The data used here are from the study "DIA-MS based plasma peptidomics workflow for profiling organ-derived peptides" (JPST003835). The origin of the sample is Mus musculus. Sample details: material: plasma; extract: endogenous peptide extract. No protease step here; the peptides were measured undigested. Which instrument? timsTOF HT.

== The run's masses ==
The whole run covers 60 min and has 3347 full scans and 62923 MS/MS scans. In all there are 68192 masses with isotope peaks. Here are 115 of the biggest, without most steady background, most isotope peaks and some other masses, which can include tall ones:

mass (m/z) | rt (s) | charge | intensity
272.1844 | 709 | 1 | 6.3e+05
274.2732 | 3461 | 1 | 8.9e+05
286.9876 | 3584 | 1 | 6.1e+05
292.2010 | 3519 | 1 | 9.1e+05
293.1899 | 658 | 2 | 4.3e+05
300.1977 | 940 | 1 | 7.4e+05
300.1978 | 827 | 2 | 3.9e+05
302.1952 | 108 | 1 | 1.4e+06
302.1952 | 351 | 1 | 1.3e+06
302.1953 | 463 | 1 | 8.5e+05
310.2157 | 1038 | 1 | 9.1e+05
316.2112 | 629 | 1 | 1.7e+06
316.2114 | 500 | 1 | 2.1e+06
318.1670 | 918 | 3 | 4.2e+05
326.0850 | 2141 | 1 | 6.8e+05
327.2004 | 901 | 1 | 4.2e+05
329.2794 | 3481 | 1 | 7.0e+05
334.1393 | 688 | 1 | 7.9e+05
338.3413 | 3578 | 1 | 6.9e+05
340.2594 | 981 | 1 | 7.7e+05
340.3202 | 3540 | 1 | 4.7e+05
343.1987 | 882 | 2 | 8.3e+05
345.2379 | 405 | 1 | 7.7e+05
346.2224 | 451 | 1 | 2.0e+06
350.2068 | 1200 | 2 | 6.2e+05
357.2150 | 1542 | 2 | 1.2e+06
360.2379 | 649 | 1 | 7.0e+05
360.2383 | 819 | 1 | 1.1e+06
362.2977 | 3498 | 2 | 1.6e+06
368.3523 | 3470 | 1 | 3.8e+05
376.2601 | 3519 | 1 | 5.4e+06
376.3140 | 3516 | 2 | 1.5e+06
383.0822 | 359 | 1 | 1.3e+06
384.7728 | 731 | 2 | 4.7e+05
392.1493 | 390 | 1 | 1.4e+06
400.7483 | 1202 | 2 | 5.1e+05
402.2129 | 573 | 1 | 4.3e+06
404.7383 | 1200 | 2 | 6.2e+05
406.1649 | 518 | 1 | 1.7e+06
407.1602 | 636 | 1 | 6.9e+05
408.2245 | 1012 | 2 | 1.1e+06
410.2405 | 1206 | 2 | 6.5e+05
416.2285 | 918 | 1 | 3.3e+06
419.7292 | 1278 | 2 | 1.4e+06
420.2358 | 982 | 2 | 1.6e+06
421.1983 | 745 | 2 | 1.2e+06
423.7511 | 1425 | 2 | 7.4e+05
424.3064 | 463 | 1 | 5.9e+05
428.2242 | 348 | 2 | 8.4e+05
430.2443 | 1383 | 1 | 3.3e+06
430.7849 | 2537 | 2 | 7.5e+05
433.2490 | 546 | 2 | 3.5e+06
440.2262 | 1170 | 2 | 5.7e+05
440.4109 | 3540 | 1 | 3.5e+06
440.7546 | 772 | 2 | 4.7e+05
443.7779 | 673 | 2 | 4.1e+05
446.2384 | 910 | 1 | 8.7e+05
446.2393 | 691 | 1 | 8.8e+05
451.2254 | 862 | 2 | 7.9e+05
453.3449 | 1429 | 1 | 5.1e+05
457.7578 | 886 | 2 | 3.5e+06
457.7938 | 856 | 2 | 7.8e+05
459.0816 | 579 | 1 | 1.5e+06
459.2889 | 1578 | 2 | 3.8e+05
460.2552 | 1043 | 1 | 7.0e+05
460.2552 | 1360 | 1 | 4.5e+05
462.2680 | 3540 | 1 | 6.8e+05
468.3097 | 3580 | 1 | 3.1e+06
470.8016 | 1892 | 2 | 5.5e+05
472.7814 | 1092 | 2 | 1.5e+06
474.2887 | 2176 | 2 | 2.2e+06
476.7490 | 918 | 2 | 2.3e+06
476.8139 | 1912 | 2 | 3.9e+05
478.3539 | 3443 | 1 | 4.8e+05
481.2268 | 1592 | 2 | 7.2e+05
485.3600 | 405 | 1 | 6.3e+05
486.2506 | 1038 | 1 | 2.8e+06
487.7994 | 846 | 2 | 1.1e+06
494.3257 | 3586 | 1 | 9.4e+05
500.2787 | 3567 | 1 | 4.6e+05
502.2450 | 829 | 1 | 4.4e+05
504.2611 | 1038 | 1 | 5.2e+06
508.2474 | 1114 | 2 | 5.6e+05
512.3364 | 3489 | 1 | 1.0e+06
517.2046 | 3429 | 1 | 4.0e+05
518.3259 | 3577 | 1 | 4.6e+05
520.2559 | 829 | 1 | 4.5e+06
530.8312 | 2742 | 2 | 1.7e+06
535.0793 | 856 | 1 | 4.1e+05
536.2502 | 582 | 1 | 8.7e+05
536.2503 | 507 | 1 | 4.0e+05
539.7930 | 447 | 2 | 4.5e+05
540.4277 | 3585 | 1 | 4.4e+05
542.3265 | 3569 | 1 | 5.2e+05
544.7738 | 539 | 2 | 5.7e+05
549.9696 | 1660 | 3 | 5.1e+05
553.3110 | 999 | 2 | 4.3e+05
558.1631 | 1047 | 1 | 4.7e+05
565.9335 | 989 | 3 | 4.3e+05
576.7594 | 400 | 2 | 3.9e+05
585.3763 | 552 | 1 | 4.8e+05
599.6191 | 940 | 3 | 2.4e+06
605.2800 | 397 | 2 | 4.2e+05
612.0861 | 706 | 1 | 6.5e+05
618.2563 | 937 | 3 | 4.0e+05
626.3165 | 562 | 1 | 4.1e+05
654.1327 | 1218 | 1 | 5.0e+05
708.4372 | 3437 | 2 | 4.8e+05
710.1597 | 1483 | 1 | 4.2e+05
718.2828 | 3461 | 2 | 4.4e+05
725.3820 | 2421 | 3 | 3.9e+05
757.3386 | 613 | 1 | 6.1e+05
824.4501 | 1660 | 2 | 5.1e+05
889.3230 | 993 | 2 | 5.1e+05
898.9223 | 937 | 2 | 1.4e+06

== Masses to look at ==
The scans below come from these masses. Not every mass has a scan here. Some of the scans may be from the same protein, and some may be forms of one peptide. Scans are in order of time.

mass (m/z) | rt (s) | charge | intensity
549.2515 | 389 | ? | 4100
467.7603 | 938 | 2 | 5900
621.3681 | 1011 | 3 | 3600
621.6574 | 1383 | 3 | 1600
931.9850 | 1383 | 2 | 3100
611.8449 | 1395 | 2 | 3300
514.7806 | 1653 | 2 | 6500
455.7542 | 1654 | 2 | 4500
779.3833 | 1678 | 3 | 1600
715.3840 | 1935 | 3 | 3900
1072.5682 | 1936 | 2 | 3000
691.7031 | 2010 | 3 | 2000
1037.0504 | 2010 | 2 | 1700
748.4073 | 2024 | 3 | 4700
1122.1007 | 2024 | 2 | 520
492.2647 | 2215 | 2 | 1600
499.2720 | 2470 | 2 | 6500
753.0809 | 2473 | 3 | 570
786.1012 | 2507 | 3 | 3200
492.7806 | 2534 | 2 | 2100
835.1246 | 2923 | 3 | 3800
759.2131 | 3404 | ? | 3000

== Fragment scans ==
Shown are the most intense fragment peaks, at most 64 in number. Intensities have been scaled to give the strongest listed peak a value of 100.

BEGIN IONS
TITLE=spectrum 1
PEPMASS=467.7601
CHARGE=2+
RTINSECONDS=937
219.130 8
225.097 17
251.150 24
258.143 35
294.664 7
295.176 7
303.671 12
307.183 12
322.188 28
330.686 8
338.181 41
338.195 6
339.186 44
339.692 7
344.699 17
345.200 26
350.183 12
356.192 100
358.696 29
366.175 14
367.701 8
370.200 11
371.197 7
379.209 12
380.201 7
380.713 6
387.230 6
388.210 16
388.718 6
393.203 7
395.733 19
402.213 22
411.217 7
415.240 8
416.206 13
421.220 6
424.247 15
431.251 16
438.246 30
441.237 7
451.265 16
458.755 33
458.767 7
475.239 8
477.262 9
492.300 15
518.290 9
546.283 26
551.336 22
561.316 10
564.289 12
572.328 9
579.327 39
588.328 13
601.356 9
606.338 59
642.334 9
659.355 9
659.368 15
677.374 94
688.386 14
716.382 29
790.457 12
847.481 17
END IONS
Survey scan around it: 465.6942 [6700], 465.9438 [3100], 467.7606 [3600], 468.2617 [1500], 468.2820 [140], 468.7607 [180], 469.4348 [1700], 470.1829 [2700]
Assignment: SGLAHLHSL (prob. 0.99)
Source protein: Serine/threonine-protein kinase/endoribonuclease IRE1 (Ern1, Q9EQY0) (or a close relative)
Fragment assignments: 356.192 is y3+, 677.374 is y6+, 606.338 is y5+, 339.186 is y6++, 338.181 is y3-H2O+, 579.327 is b6+, 258.143 is b3+, 458.755 is precursor-H2O++, 716.382 is b7+, 358.696 is b7++, 322.188 is int. LAH, 251.150 is int. HL, 402.213 is b8++, 395.733 is y7++, 225.097 is int. HS, 847.481 is y8+, 451.265 is y4-H2O+, 388.210 is int. HLH, 659.368 is y6-H2O+, 424.247 is y8++, 688.386 is a7+, 588.328 is y5-H2O+, 303.671 is y5++, 379.209 is int. GLAH, 790.457 is y7+, 561.316 is b6-H2O+, 475.239 is int. HLHS, 415.240 is y8-H2O++, 219.130 is y2+, 393.203 is b8-H2O++, 294.664 is y5-H2O++

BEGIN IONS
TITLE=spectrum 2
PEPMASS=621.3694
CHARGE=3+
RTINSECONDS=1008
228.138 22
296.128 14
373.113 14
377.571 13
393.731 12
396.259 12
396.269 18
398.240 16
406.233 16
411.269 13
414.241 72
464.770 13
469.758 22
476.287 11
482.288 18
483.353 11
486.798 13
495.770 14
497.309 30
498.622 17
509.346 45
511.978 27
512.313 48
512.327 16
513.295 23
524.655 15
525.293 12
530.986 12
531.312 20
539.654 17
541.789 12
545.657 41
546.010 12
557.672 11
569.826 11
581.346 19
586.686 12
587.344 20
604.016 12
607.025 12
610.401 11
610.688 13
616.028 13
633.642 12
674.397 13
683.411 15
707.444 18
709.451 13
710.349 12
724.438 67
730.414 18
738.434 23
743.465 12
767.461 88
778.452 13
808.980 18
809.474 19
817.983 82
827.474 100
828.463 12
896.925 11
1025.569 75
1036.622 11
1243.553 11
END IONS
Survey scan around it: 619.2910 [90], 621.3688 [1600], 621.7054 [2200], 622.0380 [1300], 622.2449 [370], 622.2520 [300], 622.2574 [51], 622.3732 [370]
Assignment: NITPAKVIPTPGKKGAAQA (prob. 0.90)
Source protein: Nucleolin (Ncl, P09405)
Fragment assignments: 827.474 is y9+, 767.461 is y16++, 817.983 is y17++, 1025.569 is y11+, 414.241 is y9++, 724.438 is b7+, 512.313 is y16+++ iso1, 509.346 is int. PAKVI, 545.657 is y17+++, 511.978 is y16+++, 513.295 is y11++, 228.138 is b2+, 809.474 is y17-NH3++, 730.414 is y8+, 808.980 is y17-H2O++, 398.240 is int. TPAK, 683.411 is y14++, 411.269 is int. PGKK, 674.397 is y14-H2O++, 464.770 is y10++, 396.259 is int. PAKV, 569.826 is y12++

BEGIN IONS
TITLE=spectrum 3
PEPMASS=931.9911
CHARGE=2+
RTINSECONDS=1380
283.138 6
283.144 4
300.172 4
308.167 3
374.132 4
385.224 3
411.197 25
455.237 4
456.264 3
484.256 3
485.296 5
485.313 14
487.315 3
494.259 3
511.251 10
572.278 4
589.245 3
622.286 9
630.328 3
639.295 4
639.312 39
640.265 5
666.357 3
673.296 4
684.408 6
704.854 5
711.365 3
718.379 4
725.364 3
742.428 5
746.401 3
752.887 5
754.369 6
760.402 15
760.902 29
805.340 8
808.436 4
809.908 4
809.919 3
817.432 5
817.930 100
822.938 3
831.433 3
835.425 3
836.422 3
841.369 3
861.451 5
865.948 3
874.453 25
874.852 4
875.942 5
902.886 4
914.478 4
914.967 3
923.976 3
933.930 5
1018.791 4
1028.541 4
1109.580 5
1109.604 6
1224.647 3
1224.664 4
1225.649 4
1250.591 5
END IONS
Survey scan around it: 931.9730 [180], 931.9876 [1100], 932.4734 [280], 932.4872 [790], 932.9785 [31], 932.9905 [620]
Assignment: DLPGQQPVSEQAQQKLP (prob. 0.99)
Source protein: Alpha-2-antiplasmin (Serpinf2, Q61247)
Fragment assignments: 817.930 is y15++, 639.312 is b6+, 760.902 is y14-NH3++, 411.197 is int. PGQQ, 874.453 is b16++, 760.402 is y14-H2O++, 485.313 is y4+, 511.251 is b5+, 622.286 is b6-NH3+, 283.138 is int. PGQ, 1109.604 is y10-H2O+, 684.408 is y6+, 1250.591 is b12+, 817.432 is b8-H2O+, 1224.664 is y11+, 1028.541 is y9+, 385.224 is int. QQK, 835.425 is b8+, 836.422 is b8+ iso1, 865.948 is b16-NH3++

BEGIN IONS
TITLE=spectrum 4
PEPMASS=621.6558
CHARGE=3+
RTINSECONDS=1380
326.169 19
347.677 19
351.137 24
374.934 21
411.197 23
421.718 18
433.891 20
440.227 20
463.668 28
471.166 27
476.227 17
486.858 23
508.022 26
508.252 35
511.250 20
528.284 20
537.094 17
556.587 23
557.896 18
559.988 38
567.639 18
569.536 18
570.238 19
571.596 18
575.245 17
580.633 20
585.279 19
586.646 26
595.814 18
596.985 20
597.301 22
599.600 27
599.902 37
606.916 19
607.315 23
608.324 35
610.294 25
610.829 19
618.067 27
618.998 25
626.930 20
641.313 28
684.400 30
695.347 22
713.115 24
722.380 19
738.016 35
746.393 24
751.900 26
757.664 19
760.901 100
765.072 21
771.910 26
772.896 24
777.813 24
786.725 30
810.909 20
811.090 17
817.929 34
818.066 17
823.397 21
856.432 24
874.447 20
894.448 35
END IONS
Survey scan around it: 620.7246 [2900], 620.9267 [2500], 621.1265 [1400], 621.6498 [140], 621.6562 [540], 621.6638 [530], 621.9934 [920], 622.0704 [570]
Same neutral mass as scan 3, at another charge and at about the same time. Shared peaks include that scan's b5+, b16++, y6+ and y15++.
Assignment: DLPGQQPVSEQAQQKLP (prob. 0.85); something unlisted (prob. 0.15)
Source protein: Alpha-2-antiplasmin (Serpinf2, Q61247)
Fragment assignments: 817.929 is y15++, 684.400 is y6+, 874.447 is b16++, 511.250 is b5+, 326.169 is b3+

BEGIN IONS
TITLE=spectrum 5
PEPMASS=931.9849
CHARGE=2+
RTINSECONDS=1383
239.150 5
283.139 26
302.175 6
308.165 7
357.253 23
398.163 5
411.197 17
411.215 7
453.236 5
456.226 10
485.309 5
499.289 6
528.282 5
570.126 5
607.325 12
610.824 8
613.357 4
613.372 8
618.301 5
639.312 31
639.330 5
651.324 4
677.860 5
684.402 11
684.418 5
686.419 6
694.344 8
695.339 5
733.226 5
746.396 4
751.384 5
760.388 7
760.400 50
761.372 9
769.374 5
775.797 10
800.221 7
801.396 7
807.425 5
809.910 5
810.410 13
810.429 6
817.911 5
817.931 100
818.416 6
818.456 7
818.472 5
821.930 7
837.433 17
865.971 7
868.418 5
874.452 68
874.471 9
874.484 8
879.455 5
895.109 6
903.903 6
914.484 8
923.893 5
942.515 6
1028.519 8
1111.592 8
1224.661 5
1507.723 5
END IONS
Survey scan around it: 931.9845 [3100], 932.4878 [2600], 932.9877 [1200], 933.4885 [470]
Same neutral mass as scan 4, in a different charge state and at about the same time. The peaks in common include that scan's b16++, y6+ and y15++.
Assignment: DLPGQQPVSEQAQQKLP (prob. 0.99)
Source protein: Alpha-2-antiplasmin (Serpinf2, Q61247)
Fragment assignments: 817.931 is y15++, 874.452 is b16++, 760.400 is y14-H2O++, 639.312 is b6+, 283.139 is int. PGQ, 357.253 is y3+, 411.197 is int. PGQQ, 607.325 is int. PGQQPV, 684.402 is y6+, 874.471 is y16++, 613.372 is y5+, 308.165 is b3-H2O+, 818.416 is b15++ iso1, 1224.661 is y11+, 817.911 is b15++, 485.309 is y4+

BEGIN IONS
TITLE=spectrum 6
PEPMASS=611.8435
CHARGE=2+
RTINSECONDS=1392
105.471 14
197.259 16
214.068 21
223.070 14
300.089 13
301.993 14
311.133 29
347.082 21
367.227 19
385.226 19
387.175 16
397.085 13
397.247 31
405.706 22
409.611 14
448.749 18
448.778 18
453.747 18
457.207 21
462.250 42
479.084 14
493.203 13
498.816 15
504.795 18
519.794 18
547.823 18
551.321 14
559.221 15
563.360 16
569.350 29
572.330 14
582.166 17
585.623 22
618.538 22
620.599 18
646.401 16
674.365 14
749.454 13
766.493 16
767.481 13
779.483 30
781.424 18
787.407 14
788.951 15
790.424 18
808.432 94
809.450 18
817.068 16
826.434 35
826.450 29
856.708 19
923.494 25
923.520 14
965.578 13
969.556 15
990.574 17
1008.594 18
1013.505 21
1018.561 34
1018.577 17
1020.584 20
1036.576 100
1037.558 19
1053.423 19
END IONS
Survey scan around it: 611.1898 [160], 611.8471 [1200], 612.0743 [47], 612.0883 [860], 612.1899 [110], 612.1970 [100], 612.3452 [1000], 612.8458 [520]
Assignment: EQAQQKLPLPA (prob. 0.95)
Source protein: Alpha-2-antiplasmin (Serpinf2, Q61247)
Fragment assignments: 1036.576 is b9+, 808.432 is b7-H2O+, 462.250 is b8++, 826.434 is b7+, 1018.561 is b9-H2O+, 397.247 is y4+, 311.133 is b3-H2O+, 923.494 is b8+, 457.207 is b4+, 766.493 is y7+, 965.578 is y9+, 749.454 is y7-NH3+

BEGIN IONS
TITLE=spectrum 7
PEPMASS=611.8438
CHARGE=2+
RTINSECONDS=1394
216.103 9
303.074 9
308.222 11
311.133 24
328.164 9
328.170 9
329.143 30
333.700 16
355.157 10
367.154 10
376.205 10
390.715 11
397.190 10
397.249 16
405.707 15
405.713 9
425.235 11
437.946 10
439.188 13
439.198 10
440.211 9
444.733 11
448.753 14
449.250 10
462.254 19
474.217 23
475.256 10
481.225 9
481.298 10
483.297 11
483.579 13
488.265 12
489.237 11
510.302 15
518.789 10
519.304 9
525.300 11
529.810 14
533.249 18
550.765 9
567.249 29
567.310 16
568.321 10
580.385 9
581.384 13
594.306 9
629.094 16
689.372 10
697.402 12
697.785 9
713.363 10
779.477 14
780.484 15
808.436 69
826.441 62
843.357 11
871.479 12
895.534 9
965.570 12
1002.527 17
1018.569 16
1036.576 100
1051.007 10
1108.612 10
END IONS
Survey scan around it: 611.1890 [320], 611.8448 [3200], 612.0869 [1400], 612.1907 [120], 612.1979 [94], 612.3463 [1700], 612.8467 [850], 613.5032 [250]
Same precursor as scan 6 and at about the same time. The peaks in common include scan 6's b7+, b8++, b9+, y4+ and y9+.
Assignment: EQAQQKLPLPA (prob. 0.99)
Source protein: Alpha-2-antiplasmin (Serpinf2, Q61247)
Fragment assignments: 1036.576 is b9+, 808.436 is b7-H2O+, 826.441 is b7+, 329.143 is b3+, 567.249 is b5-H2O+, 311.133 is b3-H2O+, 462.254 is b8++, 1018.569 is b9-H2O+, 397.249 is y4+, 567.310 is b10++, 965.570 is y9+, 483.297 is y9++, 439.198 is b4-H2O+, 518.789 is b9++, 713.363 is b6+

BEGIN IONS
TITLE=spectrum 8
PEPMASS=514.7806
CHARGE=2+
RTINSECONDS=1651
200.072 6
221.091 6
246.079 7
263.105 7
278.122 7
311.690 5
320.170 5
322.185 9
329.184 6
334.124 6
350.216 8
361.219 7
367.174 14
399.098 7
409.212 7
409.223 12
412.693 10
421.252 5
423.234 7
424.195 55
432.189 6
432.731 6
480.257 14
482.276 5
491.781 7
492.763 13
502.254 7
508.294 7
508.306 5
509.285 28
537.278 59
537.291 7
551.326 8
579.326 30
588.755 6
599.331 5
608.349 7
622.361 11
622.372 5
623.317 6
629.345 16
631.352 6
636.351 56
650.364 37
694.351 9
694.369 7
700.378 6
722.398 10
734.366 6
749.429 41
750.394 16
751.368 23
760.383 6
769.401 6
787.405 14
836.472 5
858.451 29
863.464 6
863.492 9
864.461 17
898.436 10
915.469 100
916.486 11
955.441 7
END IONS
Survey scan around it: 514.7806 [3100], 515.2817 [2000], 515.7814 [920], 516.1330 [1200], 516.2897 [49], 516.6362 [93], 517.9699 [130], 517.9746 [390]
Assignment: IGASAHLVNF (prob. 0.99)
Source protein: Nicotinamide phosphoribosyltransferase (Nampt, Q99KQ4)
Fragment assignments: 915.469 is y9+, 537.278 is b6+, 749.429 is b8+, 650.364 is b7+, 858.451 is y8+, 509.285 is a6+, 629.345 is y5+, 787.405 is y7+, 367.174 is int. ASAH, 898.436 is y9-NH3+, 322.185 is int. AHL, 350.216 is int. HLV, 263.105 is y2-NH3+, 423.234 is b9-H2O++, 863.464 is b9+, 769.401 is y7-H2O+, 329.184 is b4+, 700.378 is y6+

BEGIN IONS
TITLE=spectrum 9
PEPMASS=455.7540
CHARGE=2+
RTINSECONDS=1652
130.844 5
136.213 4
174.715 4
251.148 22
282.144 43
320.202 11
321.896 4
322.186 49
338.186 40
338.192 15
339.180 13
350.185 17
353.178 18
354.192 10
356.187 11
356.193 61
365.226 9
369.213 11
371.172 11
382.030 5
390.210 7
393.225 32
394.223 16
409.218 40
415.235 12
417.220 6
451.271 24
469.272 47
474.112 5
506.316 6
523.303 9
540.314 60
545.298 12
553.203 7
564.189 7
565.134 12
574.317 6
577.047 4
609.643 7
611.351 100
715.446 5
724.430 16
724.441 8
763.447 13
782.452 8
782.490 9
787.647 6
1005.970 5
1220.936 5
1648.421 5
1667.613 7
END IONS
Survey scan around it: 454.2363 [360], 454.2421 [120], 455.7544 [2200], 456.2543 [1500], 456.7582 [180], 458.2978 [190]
Assignment: unassigned

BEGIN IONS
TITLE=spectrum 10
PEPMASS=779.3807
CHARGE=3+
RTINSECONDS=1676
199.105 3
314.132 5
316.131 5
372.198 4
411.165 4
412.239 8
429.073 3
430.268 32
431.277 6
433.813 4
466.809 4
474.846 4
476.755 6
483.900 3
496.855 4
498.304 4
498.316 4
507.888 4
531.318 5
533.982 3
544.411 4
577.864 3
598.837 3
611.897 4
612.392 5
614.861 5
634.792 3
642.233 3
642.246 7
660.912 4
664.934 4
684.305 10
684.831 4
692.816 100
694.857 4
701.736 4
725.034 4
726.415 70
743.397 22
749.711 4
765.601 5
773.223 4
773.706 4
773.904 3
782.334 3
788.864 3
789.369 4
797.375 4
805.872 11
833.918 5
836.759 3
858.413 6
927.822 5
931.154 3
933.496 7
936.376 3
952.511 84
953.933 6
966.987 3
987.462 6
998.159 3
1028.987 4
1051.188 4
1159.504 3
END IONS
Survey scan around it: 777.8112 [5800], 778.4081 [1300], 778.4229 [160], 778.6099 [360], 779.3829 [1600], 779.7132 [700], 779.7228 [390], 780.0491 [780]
Assignment: RLLDLDPEPQGDEDPDTPKSV (prob. 0.99)
Source protein: Cathelicidin antimicrobial peptide (Camp, P51437)
Fragment assignments: 692.816 is y13++, 952.511 is b8+, 726.415 is b6+, 430.268 is y4+, 743.397 is y7+, 805.872 is y15++, 684.305 is y13-NH3++, 412.239 is b7++, 476.755 is b8++, 858.413 is y8+, 987.462 is y9+, 953.933 is b17++, 531.318 is y5+, 498.304 is b4+, 789.369 is b14-NH3++ iso1, 372.198 is y7++, 773.706 is precursor-NH3+++, 797.375 is b14++, 788.864 is b14-NH3++, 1159.504 is y11+, 642.233 is int. PQGDED

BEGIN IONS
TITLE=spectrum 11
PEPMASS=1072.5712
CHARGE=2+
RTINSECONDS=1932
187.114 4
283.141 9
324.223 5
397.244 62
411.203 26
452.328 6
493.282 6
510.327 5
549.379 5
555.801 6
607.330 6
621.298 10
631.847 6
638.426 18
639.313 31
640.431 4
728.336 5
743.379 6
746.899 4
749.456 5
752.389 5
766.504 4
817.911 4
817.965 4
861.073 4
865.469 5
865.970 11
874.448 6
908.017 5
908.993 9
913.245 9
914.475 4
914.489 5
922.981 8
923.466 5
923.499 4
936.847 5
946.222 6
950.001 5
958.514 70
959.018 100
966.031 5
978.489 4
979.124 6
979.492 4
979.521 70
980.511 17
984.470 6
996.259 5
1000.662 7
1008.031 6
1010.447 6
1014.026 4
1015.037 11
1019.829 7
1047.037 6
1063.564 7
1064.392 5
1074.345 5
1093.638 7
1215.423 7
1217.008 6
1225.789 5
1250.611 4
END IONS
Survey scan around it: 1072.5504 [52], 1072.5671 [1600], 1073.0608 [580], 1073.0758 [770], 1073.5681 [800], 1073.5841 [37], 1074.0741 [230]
Against scan 3, the neutral mass is about 281.16 Da heavier. Recurring here: scan 3's b6+, b12+ and b16++. Moved by the same mass, divided by the ion's charge: that scan's y15++ to 958.514 (y18++ here).
Assignment: DLPGQQPVSEQAQQKLPLPA (prob. 0.90)
Source protein: Alpha-2-antiplasmin (Serpinf2, Q61247)
Fragment assignments: 959.018 is y18++ iso1, 958.514 is y18++, 979.521 is b18++, 397.244 is y4+, 639.313 is b6+, 638.426 is y6+, 621.298 is b6-H2O+, 283.141 is int. PGQ, 922.981 is b17++, 1063.564 is precursor-H2O++, 1093.638 is y10+, 874.448 is b16++, 749.456 is y7-NH3+, 950.001 is y18-NH3++, 510.327 is y5+, 914.475 is b17-NH3++, 1250.611 is b12+, 817.911 is b15++

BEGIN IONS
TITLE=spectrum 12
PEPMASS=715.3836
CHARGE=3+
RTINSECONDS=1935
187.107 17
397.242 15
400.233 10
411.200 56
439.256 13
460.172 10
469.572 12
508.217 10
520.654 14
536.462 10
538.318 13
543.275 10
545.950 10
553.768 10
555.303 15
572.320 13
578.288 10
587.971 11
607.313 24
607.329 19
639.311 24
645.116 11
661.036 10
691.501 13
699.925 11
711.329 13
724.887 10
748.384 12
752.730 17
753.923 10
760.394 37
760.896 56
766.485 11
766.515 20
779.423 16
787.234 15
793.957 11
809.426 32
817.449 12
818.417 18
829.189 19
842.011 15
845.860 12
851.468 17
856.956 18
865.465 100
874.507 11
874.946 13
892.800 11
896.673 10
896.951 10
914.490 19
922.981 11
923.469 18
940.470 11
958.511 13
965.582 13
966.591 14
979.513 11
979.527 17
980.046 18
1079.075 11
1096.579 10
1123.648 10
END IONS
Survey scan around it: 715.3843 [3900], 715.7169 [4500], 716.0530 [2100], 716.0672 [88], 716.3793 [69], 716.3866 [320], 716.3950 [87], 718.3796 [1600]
Same neutral mass as scan 11, at another charge and at about the same time. The peaks in common include scan 11's b6+, b17++, b18++, y4+ and y18++.
Assignment: DLPGQQPVSEQAQQKLPLPA (prob. 0.90)
Source protein: Alpha-2-antiplasmin (Serpinf2, Q61247)
Fragment assignments: 639.311 is b6+, 818.417 is b8-NH3+, 979.527 is b18++, 187.107 is y2+, 397.242 is y4+, 966.591 is y9+ iso1, 439.256 is y8-NH3++, 958.511 is y18++, 965.582 is y9+, 817.449 is y15++, 766.485 is y7+, 922.981 is b17++

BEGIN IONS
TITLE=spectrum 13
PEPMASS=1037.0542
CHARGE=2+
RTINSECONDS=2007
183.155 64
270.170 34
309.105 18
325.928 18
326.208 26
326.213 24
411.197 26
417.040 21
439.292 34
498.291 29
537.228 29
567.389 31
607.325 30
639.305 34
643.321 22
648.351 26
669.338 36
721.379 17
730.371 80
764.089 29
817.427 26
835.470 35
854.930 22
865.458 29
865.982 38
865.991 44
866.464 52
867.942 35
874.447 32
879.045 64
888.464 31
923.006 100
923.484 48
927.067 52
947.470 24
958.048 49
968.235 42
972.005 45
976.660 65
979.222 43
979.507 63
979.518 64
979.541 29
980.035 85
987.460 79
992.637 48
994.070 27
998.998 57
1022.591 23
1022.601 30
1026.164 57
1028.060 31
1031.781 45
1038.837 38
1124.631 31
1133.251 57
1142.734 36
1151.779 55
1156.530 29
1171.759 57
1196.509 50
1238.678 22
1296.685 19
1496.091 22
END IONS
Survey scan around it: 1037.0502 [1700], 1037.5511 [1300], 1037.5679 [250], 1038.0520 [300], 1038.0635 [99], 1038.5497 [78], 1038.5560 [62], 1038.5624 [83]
Against scan 11, the neutral mass is about 71.03 Da lighter. Shared peaks include scan 11's b6+, b16++ and b18++. Moved by the same mass, divided by the ion's charge: scan 11's y4+ to 326.208 (y3+ here), y5+ to 439.292 (y4+ here), y6+ to 567.389 (y5+ here), y10+ to 1022.601 (y9+ here), y18++ to 923.006 (y17++ here).
Assignment: DLPGQQPVSEQAQQKLPLP (prob. 0.99)
Source protein: Alpha-2-antiplasmin (Serpinf2, Q61247)
Fragment assignments: 923.006 is y17++, 979.518 is b18++, 439.292 is y4+, 639.305 is b6+, 874.447 is b16++, 1028.060 is precursor-H2O++, 567.389 is y5+, 1022.601 is y9+, 865.458 is b16-H2O++, 979.541 is y18++, 326.208 is y3+, 817.427 is b8-H2O+, 1238.678 is y11+

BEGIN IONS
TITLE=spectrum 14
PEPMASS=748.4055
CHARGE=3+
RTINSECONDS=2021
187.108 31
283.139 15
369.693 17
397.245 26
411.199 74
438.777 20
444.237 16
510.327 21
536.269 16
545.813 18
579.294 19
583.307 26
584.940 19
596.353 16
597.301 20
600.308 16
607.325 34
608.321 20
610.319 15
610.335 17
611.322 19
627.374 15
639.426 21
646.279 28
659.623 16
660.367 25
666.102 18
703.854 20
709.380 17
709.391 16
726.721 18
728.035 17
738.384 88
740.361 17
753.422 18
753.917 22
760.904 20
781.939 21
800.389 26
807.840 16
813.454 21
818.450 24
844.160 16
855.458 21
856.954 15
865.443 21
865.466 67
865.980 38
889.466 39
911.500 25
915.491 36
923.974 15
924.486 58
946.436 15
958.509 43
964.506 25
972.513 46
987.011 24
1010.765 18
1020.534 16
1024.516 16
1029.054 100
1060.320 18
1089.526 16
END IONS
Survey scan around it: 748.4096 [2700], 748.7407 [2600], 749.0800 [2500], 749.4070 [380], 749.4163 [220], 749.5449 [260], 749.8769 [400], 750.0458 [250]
Relative to scan 12, the neutral mass is about 99.07 Da heavier. Shared peaks include scan 12's y2+, y4+ and y18++. Shifted by that mass, divided by the ion's charge: scan 12's b6+ to 738.384 (b7+ here), b17++ to 972.513 (b18++ here), b18++ to 1029.054 (b19++ here).
Assignment: VDLPGQQPVSEQAQQKLPLPA (prob. 0.90)
Source protein: Alpha-2-antiplasmin (Serpinf2, Q61247)
Fragment assignments: 1029.054 is b19++, 738.384 is b7+, 411.199 is int. PGQQ, 972.513 is b18++, 958.509 is y18++, 187.108 is y2+, 397.245 is y4+, 753.917 is y14++ iso1, 510.327 is y5+, 753.422 is y14++, 1020.534 is b19-NH3++, 610.319 is b6+, 283.139 is int. PGQ, 923.974 is b17++

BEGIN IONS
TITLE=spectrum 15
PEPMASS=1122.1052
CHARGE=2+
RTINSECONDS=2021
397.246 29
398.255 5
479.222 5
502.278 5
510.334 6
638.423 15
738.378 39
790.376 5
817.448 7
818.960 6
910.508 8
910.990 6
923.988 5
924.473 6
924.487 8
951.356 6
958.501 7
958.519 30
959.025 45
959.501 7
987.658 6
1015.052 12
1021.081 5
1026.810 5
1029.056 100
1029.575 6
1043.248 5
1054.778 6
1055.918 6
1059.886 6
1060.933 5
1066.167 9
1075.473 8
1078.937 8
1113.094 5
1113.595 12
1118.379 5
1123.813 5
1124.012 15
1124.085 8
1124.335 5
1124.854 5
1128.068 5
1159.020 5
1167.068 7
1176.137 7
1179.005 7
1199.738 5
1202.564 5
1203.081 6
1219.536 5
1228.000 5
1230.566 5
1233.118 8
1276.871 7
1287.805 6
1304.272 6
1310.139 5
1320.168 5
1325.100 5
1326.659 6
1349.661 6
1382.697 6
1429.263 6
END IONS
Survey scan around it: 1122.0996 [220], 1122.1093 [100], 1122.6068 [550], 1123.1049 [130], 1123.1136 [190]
The same neutral mass as scan 14, in a different charge state and at about the same time. The peaks in common include scan 14's b7+, b17++, b19++, y4+, y5+ and y18++.
Assignment: VDLPGQQPVSEQAQQKLPLPA (prob. 0.90)
Source protein: Alpha-2-antiplasmin (Serpinf2, Q61247)
Fragment assignments: 1029.056 is b19++, 959.025 is y18++ iso1, 738.378 is b7+, 958.519 is y18++, 397.246 is y4+, 638.423 is y6+, 1113.595 is precursor-NH3++, 1015.052 is y19++, 924.487 is b17++ iso1, 817.448 is y15++, 1349.661 is b13+, 510.334 is y5+, 923.988 is b17++, 1113.094 is precursor-H2O++

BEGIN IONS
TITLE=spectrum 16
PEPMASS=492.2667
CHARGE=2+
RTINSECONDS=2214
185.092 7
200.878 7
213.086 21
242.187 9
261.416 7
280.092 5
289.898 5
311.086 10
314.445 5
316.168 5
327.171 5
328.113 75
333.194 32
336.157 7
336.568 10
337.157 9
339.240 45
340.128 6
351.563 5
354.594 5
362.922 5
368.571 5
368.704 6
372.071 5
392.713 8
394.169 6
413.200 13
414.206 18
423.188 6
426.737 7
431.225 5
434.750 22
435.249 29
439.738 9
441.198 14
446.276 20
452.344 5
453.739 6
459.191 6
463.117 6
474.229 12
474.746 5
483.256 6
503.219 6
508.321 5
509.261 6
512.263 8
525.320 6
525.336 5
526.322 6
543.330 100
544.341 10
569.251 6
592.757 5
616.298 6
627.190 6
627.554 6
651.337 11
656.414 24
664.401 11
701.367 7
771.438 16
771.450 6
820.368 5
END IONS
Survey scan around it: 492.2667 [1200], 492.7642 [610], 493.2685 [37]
Assignment: DPDLPLKW (prob. 0.99)
Source protein: Myosin-binding protein C, fast-type (Mybpc2, Q5XKE0)
Fragment assignments: 543.330 is y4+, 328.113 is b3+, 339.240 is int. PLK, 333.194 is y2+, 656.414 is y5+, 434.750 is y7++, 213.086 is b2+, 446.276 is y3+, 771.438 is y6+, 441.198 is b4+, 413.200 is a4+, 651.337 is b6+, 664.401 is int. PDLPLK, 242.187 is int. LK, 185.092 is a2+, 423.188 is b4-H2O+, 525.320 is y4-H2O+, 483.256 is precursor-H2O++, 316.168 is y2-NH3+

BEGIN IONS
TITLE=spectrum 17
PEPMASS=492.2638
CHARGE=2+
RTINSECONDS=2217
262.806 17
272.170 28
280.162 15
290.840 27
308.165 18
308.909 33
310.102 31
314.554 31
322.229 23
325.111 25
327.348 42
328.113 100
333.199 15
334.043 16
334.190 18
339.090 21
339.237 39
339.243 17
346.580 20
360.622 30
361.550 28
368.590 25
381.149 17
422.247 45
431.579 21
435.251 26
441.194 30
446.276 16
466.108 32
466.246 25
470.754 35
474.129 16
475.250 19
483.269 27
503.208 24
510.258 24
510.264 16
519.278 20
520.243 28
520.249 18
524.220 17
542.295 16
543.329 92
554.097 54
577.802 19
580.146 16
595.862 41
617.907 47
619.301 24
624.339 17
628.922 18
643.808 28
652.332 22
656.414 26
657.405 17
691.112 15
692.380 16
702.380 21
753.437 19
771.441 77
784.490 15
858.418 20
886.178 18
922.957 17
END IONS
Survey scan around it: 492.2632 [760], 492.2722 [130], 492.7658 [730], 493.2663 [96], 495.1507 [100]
Same precursor as scan 16 and at about the same time. Recurring here: that scan's b3+, b4+, y2+, y3+, y4+, y5+ and y6+.
Assignment: DPDLPLKW (prob. 0.98)
Source protein: Myosin-binding protein C, fast-type (Mybpc2, Q5XKE0)
Fragment assignments: 328.113 is b3+, 543.329 is y4+, 771.441 is y6+, 339.237 is int. PLK, 310.102 is b3-H2O+, 441.194 is b4+, 272.170 is y4++, 520.243 is b5-H2O+, 656.414 is y5+, 753.437 is y6-H2O+, 446.276 is y3+, 333.199 is y2+

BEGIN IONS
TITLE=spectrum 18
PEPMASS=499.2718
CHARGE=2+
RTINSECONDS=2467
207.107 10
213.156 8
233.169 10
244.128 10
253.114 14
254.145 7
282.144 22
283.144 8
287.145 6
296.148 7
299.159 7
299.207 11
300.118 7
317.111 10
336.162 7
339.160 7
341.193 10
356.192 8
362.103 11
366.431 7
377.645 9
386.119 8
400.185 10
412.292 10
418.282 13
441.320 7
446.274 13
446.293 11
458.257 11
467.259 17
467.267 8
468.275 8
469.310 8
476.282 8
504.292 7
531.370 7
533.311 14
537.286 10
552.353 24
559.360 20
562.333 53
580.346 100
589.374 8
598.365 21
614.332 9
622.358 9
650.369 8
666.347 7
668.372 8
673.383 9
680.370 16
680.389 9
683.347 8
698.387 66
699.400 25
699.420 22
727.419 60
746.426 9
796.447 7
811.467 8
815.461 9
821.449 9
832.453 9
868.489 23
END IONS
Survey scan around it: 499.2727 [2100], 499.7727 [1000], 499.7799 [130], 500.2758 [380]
Assignment: EGLGKLFSF (prob. 0.99)
Source protein: TM2 domain-containing protein 3 (Tm2d3, Q8BJ83)
Fragment assignments: 580.346 is b6-H2O+, 698.387 is y6+, 868.489 is y8+, 282.144 is b3-H2O+, 467.259 is b5-H2O+, 680.370 is y6-H2O+, 253.114 is y2+, 446.274 is int. GKLF, 299.207 is int. LGK, 412.292 is int. LGKL, 400.185 is y3+, 832.453 is b8+, 811.467 is y7+, 476.282 is int. KLFS

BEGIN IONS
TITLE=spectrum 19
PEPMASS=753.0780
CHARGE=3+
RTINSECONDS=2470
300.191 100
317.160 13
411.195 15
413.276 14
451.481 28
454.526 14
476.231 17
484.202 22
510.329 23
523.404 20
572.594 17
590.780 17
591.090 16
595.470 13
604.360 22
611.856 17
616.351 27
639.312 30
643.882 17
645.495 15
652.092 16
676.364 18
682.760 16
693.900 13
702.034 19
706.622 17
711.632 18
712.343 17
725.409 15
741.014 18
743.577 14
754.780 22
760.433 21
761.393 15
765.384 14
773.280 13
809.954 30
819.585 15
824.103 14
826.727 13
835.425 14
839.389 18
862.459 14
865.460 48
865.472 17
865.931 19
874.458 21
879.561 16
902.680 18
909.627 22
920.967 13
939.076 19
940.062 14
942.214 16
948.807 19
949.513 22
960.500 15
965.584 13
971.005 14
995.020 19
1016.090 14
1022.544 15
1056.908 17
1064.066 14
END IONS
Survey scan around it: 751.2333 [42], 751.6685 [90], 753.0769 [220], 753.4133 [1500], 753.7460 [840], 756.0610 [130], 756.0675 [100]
Compared with scan 12, the neutral mass is about 113.08 Da heavier. Recurring here: scan 12's b6+. Moved by the same mass: that scan's y2+ to 300.191 (y3+ here), y4+ to 510.329 (y5+ here), y7+ to 879.561 (y8+ here).
Assignment: DLPGQQPVSEQAQQKLPLPAL (prob. 0.90)
Source protein: Alpha-2-antiplasmin (Serpinf2, Q61247)
Fragment assignments: 300.191 is y3+, 865.460 is b16-H2O++, 639.312 is b6+, 809.954 is y15++, 510.329 is y5+, 874.458 is b16++, 865.931 is b16-NH3++, 865.472 is y16-NH3++, 879.561 is y8+, 971.005 is b18-NH3++, 413.276 is y4+, 835.425 is b8+

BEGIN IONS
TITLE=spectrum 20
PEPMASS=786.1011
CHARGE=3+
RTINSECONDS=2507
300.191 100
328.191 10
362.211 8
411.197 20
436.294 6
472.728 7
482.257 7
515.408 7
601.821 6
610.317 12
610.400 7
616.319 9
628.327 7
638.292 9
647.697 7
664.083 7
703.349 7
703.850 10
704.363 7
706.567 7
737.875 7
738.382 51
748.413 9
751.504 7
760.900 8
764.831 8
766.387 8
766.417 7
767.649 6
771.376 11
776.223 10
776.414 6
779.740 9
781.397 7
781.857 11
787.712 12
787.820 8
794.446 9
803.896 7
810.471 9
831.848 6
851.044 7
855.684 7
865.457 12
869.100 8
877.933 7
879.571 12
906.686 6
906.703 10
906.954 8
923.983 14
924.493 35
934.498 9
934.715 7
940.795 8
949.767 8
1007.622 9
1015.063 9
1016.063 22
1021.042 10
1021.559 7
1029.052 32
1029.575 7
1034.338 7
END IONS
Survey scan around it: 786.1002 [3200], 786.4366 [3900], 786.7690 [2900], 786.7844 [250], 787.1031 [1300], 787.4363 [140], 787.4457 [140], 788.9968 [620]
Relative to scan 19, the neutral mass is about 99.07 Da heavier. The peaks in common include scan 19's y3+ and y8+. Shifted by that mass, divided by the ion's charge: scan 19's b6+ to 738.382 (b7+ here), b8+ to 934.498 (b9+ here), b16++ to 923.983 (b17++ here).
Assignment: VDLPGQQPVSEQAQQKLPLPAL (prob. 0.90)
Source protein: Alpha-2-antiplasmin (Serpinf2, Q61247)
Fragment assignments: 300.191 is y3+, 738.382 is b7+, 1029.052 is b19++, 411.197 is int. PGQQ, 923.983 is b17++, 610.317 is b6+, 879.571 is y8+, 328.191 is b3+, 1015.063 is y19++, 1007.622 is y9+, 934.498 is b9+, 751.504 is y7+, 482.257 is b5+

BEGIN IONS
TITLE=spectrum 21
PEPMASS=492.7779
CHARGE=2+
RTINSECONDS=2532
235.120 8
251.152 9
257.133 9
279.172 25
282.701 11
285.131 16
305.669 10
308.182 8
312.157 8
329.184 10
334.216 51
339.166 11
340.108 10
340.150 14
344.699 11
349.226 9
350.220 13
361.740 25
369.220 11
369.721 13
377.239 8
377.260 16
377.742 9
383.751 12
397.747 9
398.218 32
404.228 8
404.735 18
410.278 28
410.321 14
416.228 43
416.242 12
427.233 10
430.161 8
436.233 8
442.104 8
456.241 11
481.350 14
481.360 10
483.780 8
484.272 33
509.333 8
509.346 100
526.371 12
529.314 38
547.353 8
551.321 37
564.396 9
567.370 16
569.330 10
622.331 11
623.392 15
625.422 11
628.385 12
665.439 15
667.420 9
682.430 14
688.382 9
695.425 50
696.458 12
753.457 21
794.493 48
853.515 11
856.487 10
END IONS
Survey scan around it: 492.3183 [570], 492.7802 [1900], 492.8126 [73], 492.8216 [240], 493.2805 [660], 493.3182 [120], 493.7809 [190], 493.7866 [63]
Assignment: QDLVLHFL (prob. 0.98)
Source protein: Synaptotagmin-11 (Syt11, Q9R0N3)
Fragment assignments: 416.228 is y3+, 529.314 is y4+, 551.321 is b5-H2O+, 484.272 is precursor-NH3++, 398.218 is y3-H2O+, 279.172 is y2+, 340.150 is b3-NH3+, 350.220 is int. VLH, 628.385 is y5+, 456.241 is b4+, 339.166 is b3-H2O+, 427.233 is b7++, 329.184 is a3+, 569.330 is b5+, 856.487 is y7+, 688.382 is b6-H2O+, 483.780 is precursor-H2O++

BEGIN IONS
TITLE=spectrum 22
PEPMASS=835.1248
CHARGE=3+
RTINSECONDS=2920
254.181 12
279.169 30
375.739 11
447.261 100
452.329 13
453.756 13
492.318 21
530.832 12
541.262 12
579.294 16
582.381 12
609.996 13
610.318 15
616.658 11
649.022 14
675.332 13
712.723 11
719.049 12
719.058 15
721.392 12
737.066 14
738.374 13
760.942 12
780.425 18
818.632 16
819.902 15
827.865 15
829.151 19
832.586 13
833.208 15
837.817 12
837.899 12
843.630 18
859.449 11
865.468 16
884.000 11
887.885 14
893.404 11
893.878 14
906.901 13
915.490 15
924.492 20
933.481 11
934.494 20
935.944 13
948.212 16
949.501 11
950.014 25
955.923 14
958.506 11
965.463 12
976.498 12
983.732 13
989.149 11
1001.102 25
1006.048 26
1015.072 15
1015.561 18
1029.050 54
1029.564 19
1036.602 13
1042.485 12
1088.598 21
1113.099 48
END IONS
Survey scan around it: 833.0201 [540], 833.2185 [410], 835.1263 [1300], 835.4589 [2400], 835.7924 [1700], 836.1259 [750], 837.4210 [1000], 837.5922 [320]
Relative to scan 20, the neutral mass is about 147.07 Da heavier. Shared peaks include that scan's b6+, b7+, b9+ and b19++. Shifted by that mass, divided by the ion's charge: that scan's y3+ to 447.261 (y4+ here), y19++ to 1088.598 (y20++ here).
Assignment: VDLPGQQPVSEQAQQKLPLPALF (prob. 0.90)
Source protein: Alpha-2-antiplasmin (Serpinf2, Q61247)
Fragment assignments: 447.261 is y4+, 1029.050 is b19++, 1113.099 is b21++, 279.169 is y2+, 1088.598 is y20++, 492.318 is int. PLPAL, 934.494 is b9+, 610.318 is b6+, 738.374 is b7+, 541.262 is int. PVSEQ

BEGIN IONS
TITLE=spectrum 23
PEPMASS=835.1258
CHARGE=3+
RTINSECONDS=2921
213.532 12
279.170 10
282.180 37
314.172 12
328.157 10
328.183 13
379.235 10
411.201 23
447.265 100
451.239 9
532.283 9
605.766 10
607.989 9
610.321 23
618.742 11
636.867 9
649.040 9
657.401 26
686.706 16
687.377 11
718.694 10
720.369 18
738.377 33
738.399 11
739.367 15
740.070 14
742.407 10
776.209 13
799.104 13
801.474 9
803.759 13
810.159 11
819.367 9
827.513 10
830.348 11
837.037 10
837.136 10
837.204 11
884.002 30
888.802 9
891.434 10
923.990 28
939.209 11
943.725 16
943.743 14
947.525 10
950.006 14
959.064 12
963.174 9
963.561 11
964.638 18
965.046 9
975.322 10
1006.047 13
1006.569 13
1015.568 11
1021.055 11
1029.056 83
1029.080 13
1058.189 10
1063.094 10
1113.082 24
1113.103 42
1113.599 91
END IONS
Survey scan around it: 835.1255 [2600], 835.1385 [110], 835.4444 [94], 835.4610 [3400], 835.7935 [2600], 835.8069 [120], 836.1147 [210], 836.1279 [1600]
Same precursor as scan 22 and at about the same time. Recurring here: that scan's b6+, b7+, b19++, b21++, y2+ and y4+.
Assignment: VDLPGQQPVSEQAQQKLPLPALF (prob. 0.90)
Source protein: Alpha-2-antiplasmin (Serpinf2, Q61247)
Fragment assignments: 447.265 is y4+, 1113.599 is b21++ iso1, 1029.056 is b19++, 1113.103 is b21++, 282.180 is int. LPA, 738.377 is b7+, 923.990 is b17++, 657.401 is y6+, 610.321 is b6+, 411.201 is int. PGQQ, 720.369 is b7-H2O+, 328.183 is b3+, 279.170 is y2+, 379.235 is int. PLPA, 947.525 is y17++

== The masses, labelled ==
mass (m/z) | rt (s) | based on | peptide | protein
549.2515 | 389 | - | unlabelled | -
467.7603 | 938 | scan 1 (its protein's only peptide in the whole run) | SGLAHLHSL | Ern1 (or a close relative) (rests on one peptide)
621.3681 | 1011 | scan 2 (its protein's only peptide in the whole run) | NITPAKVIPTPGKKGAAQA | Ncl (rests on one peptide)
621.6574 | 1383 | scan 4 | DLPGQQPVSEQAQQKLP | Serpinf2
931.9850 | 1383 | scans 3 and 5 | DLPGQQPVSEQAQQKLP | Serpinf2
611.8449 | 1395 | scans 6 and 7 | EQAQQKLPLPA | Serpinf2
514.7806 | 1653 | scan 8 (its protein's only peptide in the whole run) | IGASAHLVNF | Nampt (rests on one peptide)
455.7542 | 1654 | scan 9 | unlabelled | -
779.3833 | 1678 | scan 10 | RLLDLDPEPQGDEDPDTPKSV | Camp
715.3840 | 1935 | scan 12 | DLPGQQPVSEQAQQKLPLPA | Serpinf2
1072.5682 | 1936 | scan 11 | DLPGQQPVSEQAQQKLPLPA | Serpinf2
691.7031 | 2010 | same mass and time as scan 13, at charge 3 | DLPGQQPVSEQAQQKLPLP | Serpinf2
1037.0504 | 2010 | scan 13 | DLPGQQPVSEQAQQKLPLP | Serpinf2
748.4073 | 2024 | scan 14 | VDLPGQQPVSEQAQQKLPLPA | Serpinf2
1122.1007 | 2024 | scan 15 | VDLPGQQPVSEQAQQKLPLPA | Serpinf2
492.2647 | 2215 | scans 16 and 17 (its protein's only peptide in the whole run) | DPDLPLKW | Mybpc2 (rests on one peptide)
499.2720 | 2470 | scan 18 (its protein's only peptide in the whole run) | EGLGKLFSF | Tm2d3 (rests on one peptide)
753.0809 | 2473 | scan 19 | DLPGQQPVSEQAQQKLPLPAL | Serpinf2
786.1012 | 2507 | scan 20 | VDLPGQQPVSEQAQQKLPLPAL | Serpinf2
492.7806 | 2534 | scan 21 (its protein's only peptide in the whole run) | QDLVLHFL | Syt11 (rests on one peptide)
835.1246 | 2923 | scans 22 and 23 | VDLPGQQPVSEQAQQKLPLPALF | Serpinf2
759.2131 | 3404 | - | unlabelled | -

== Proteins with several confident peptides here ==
- Scans 3, 4, 5, 6, 7, 11, 12, 13, 14, 15, 19, 20, 22 and 23: 8 peptides of Alpha-2-antiplasmin (Serpinf2, Q61247). These scans cover residues 28-50 of its 491 residues.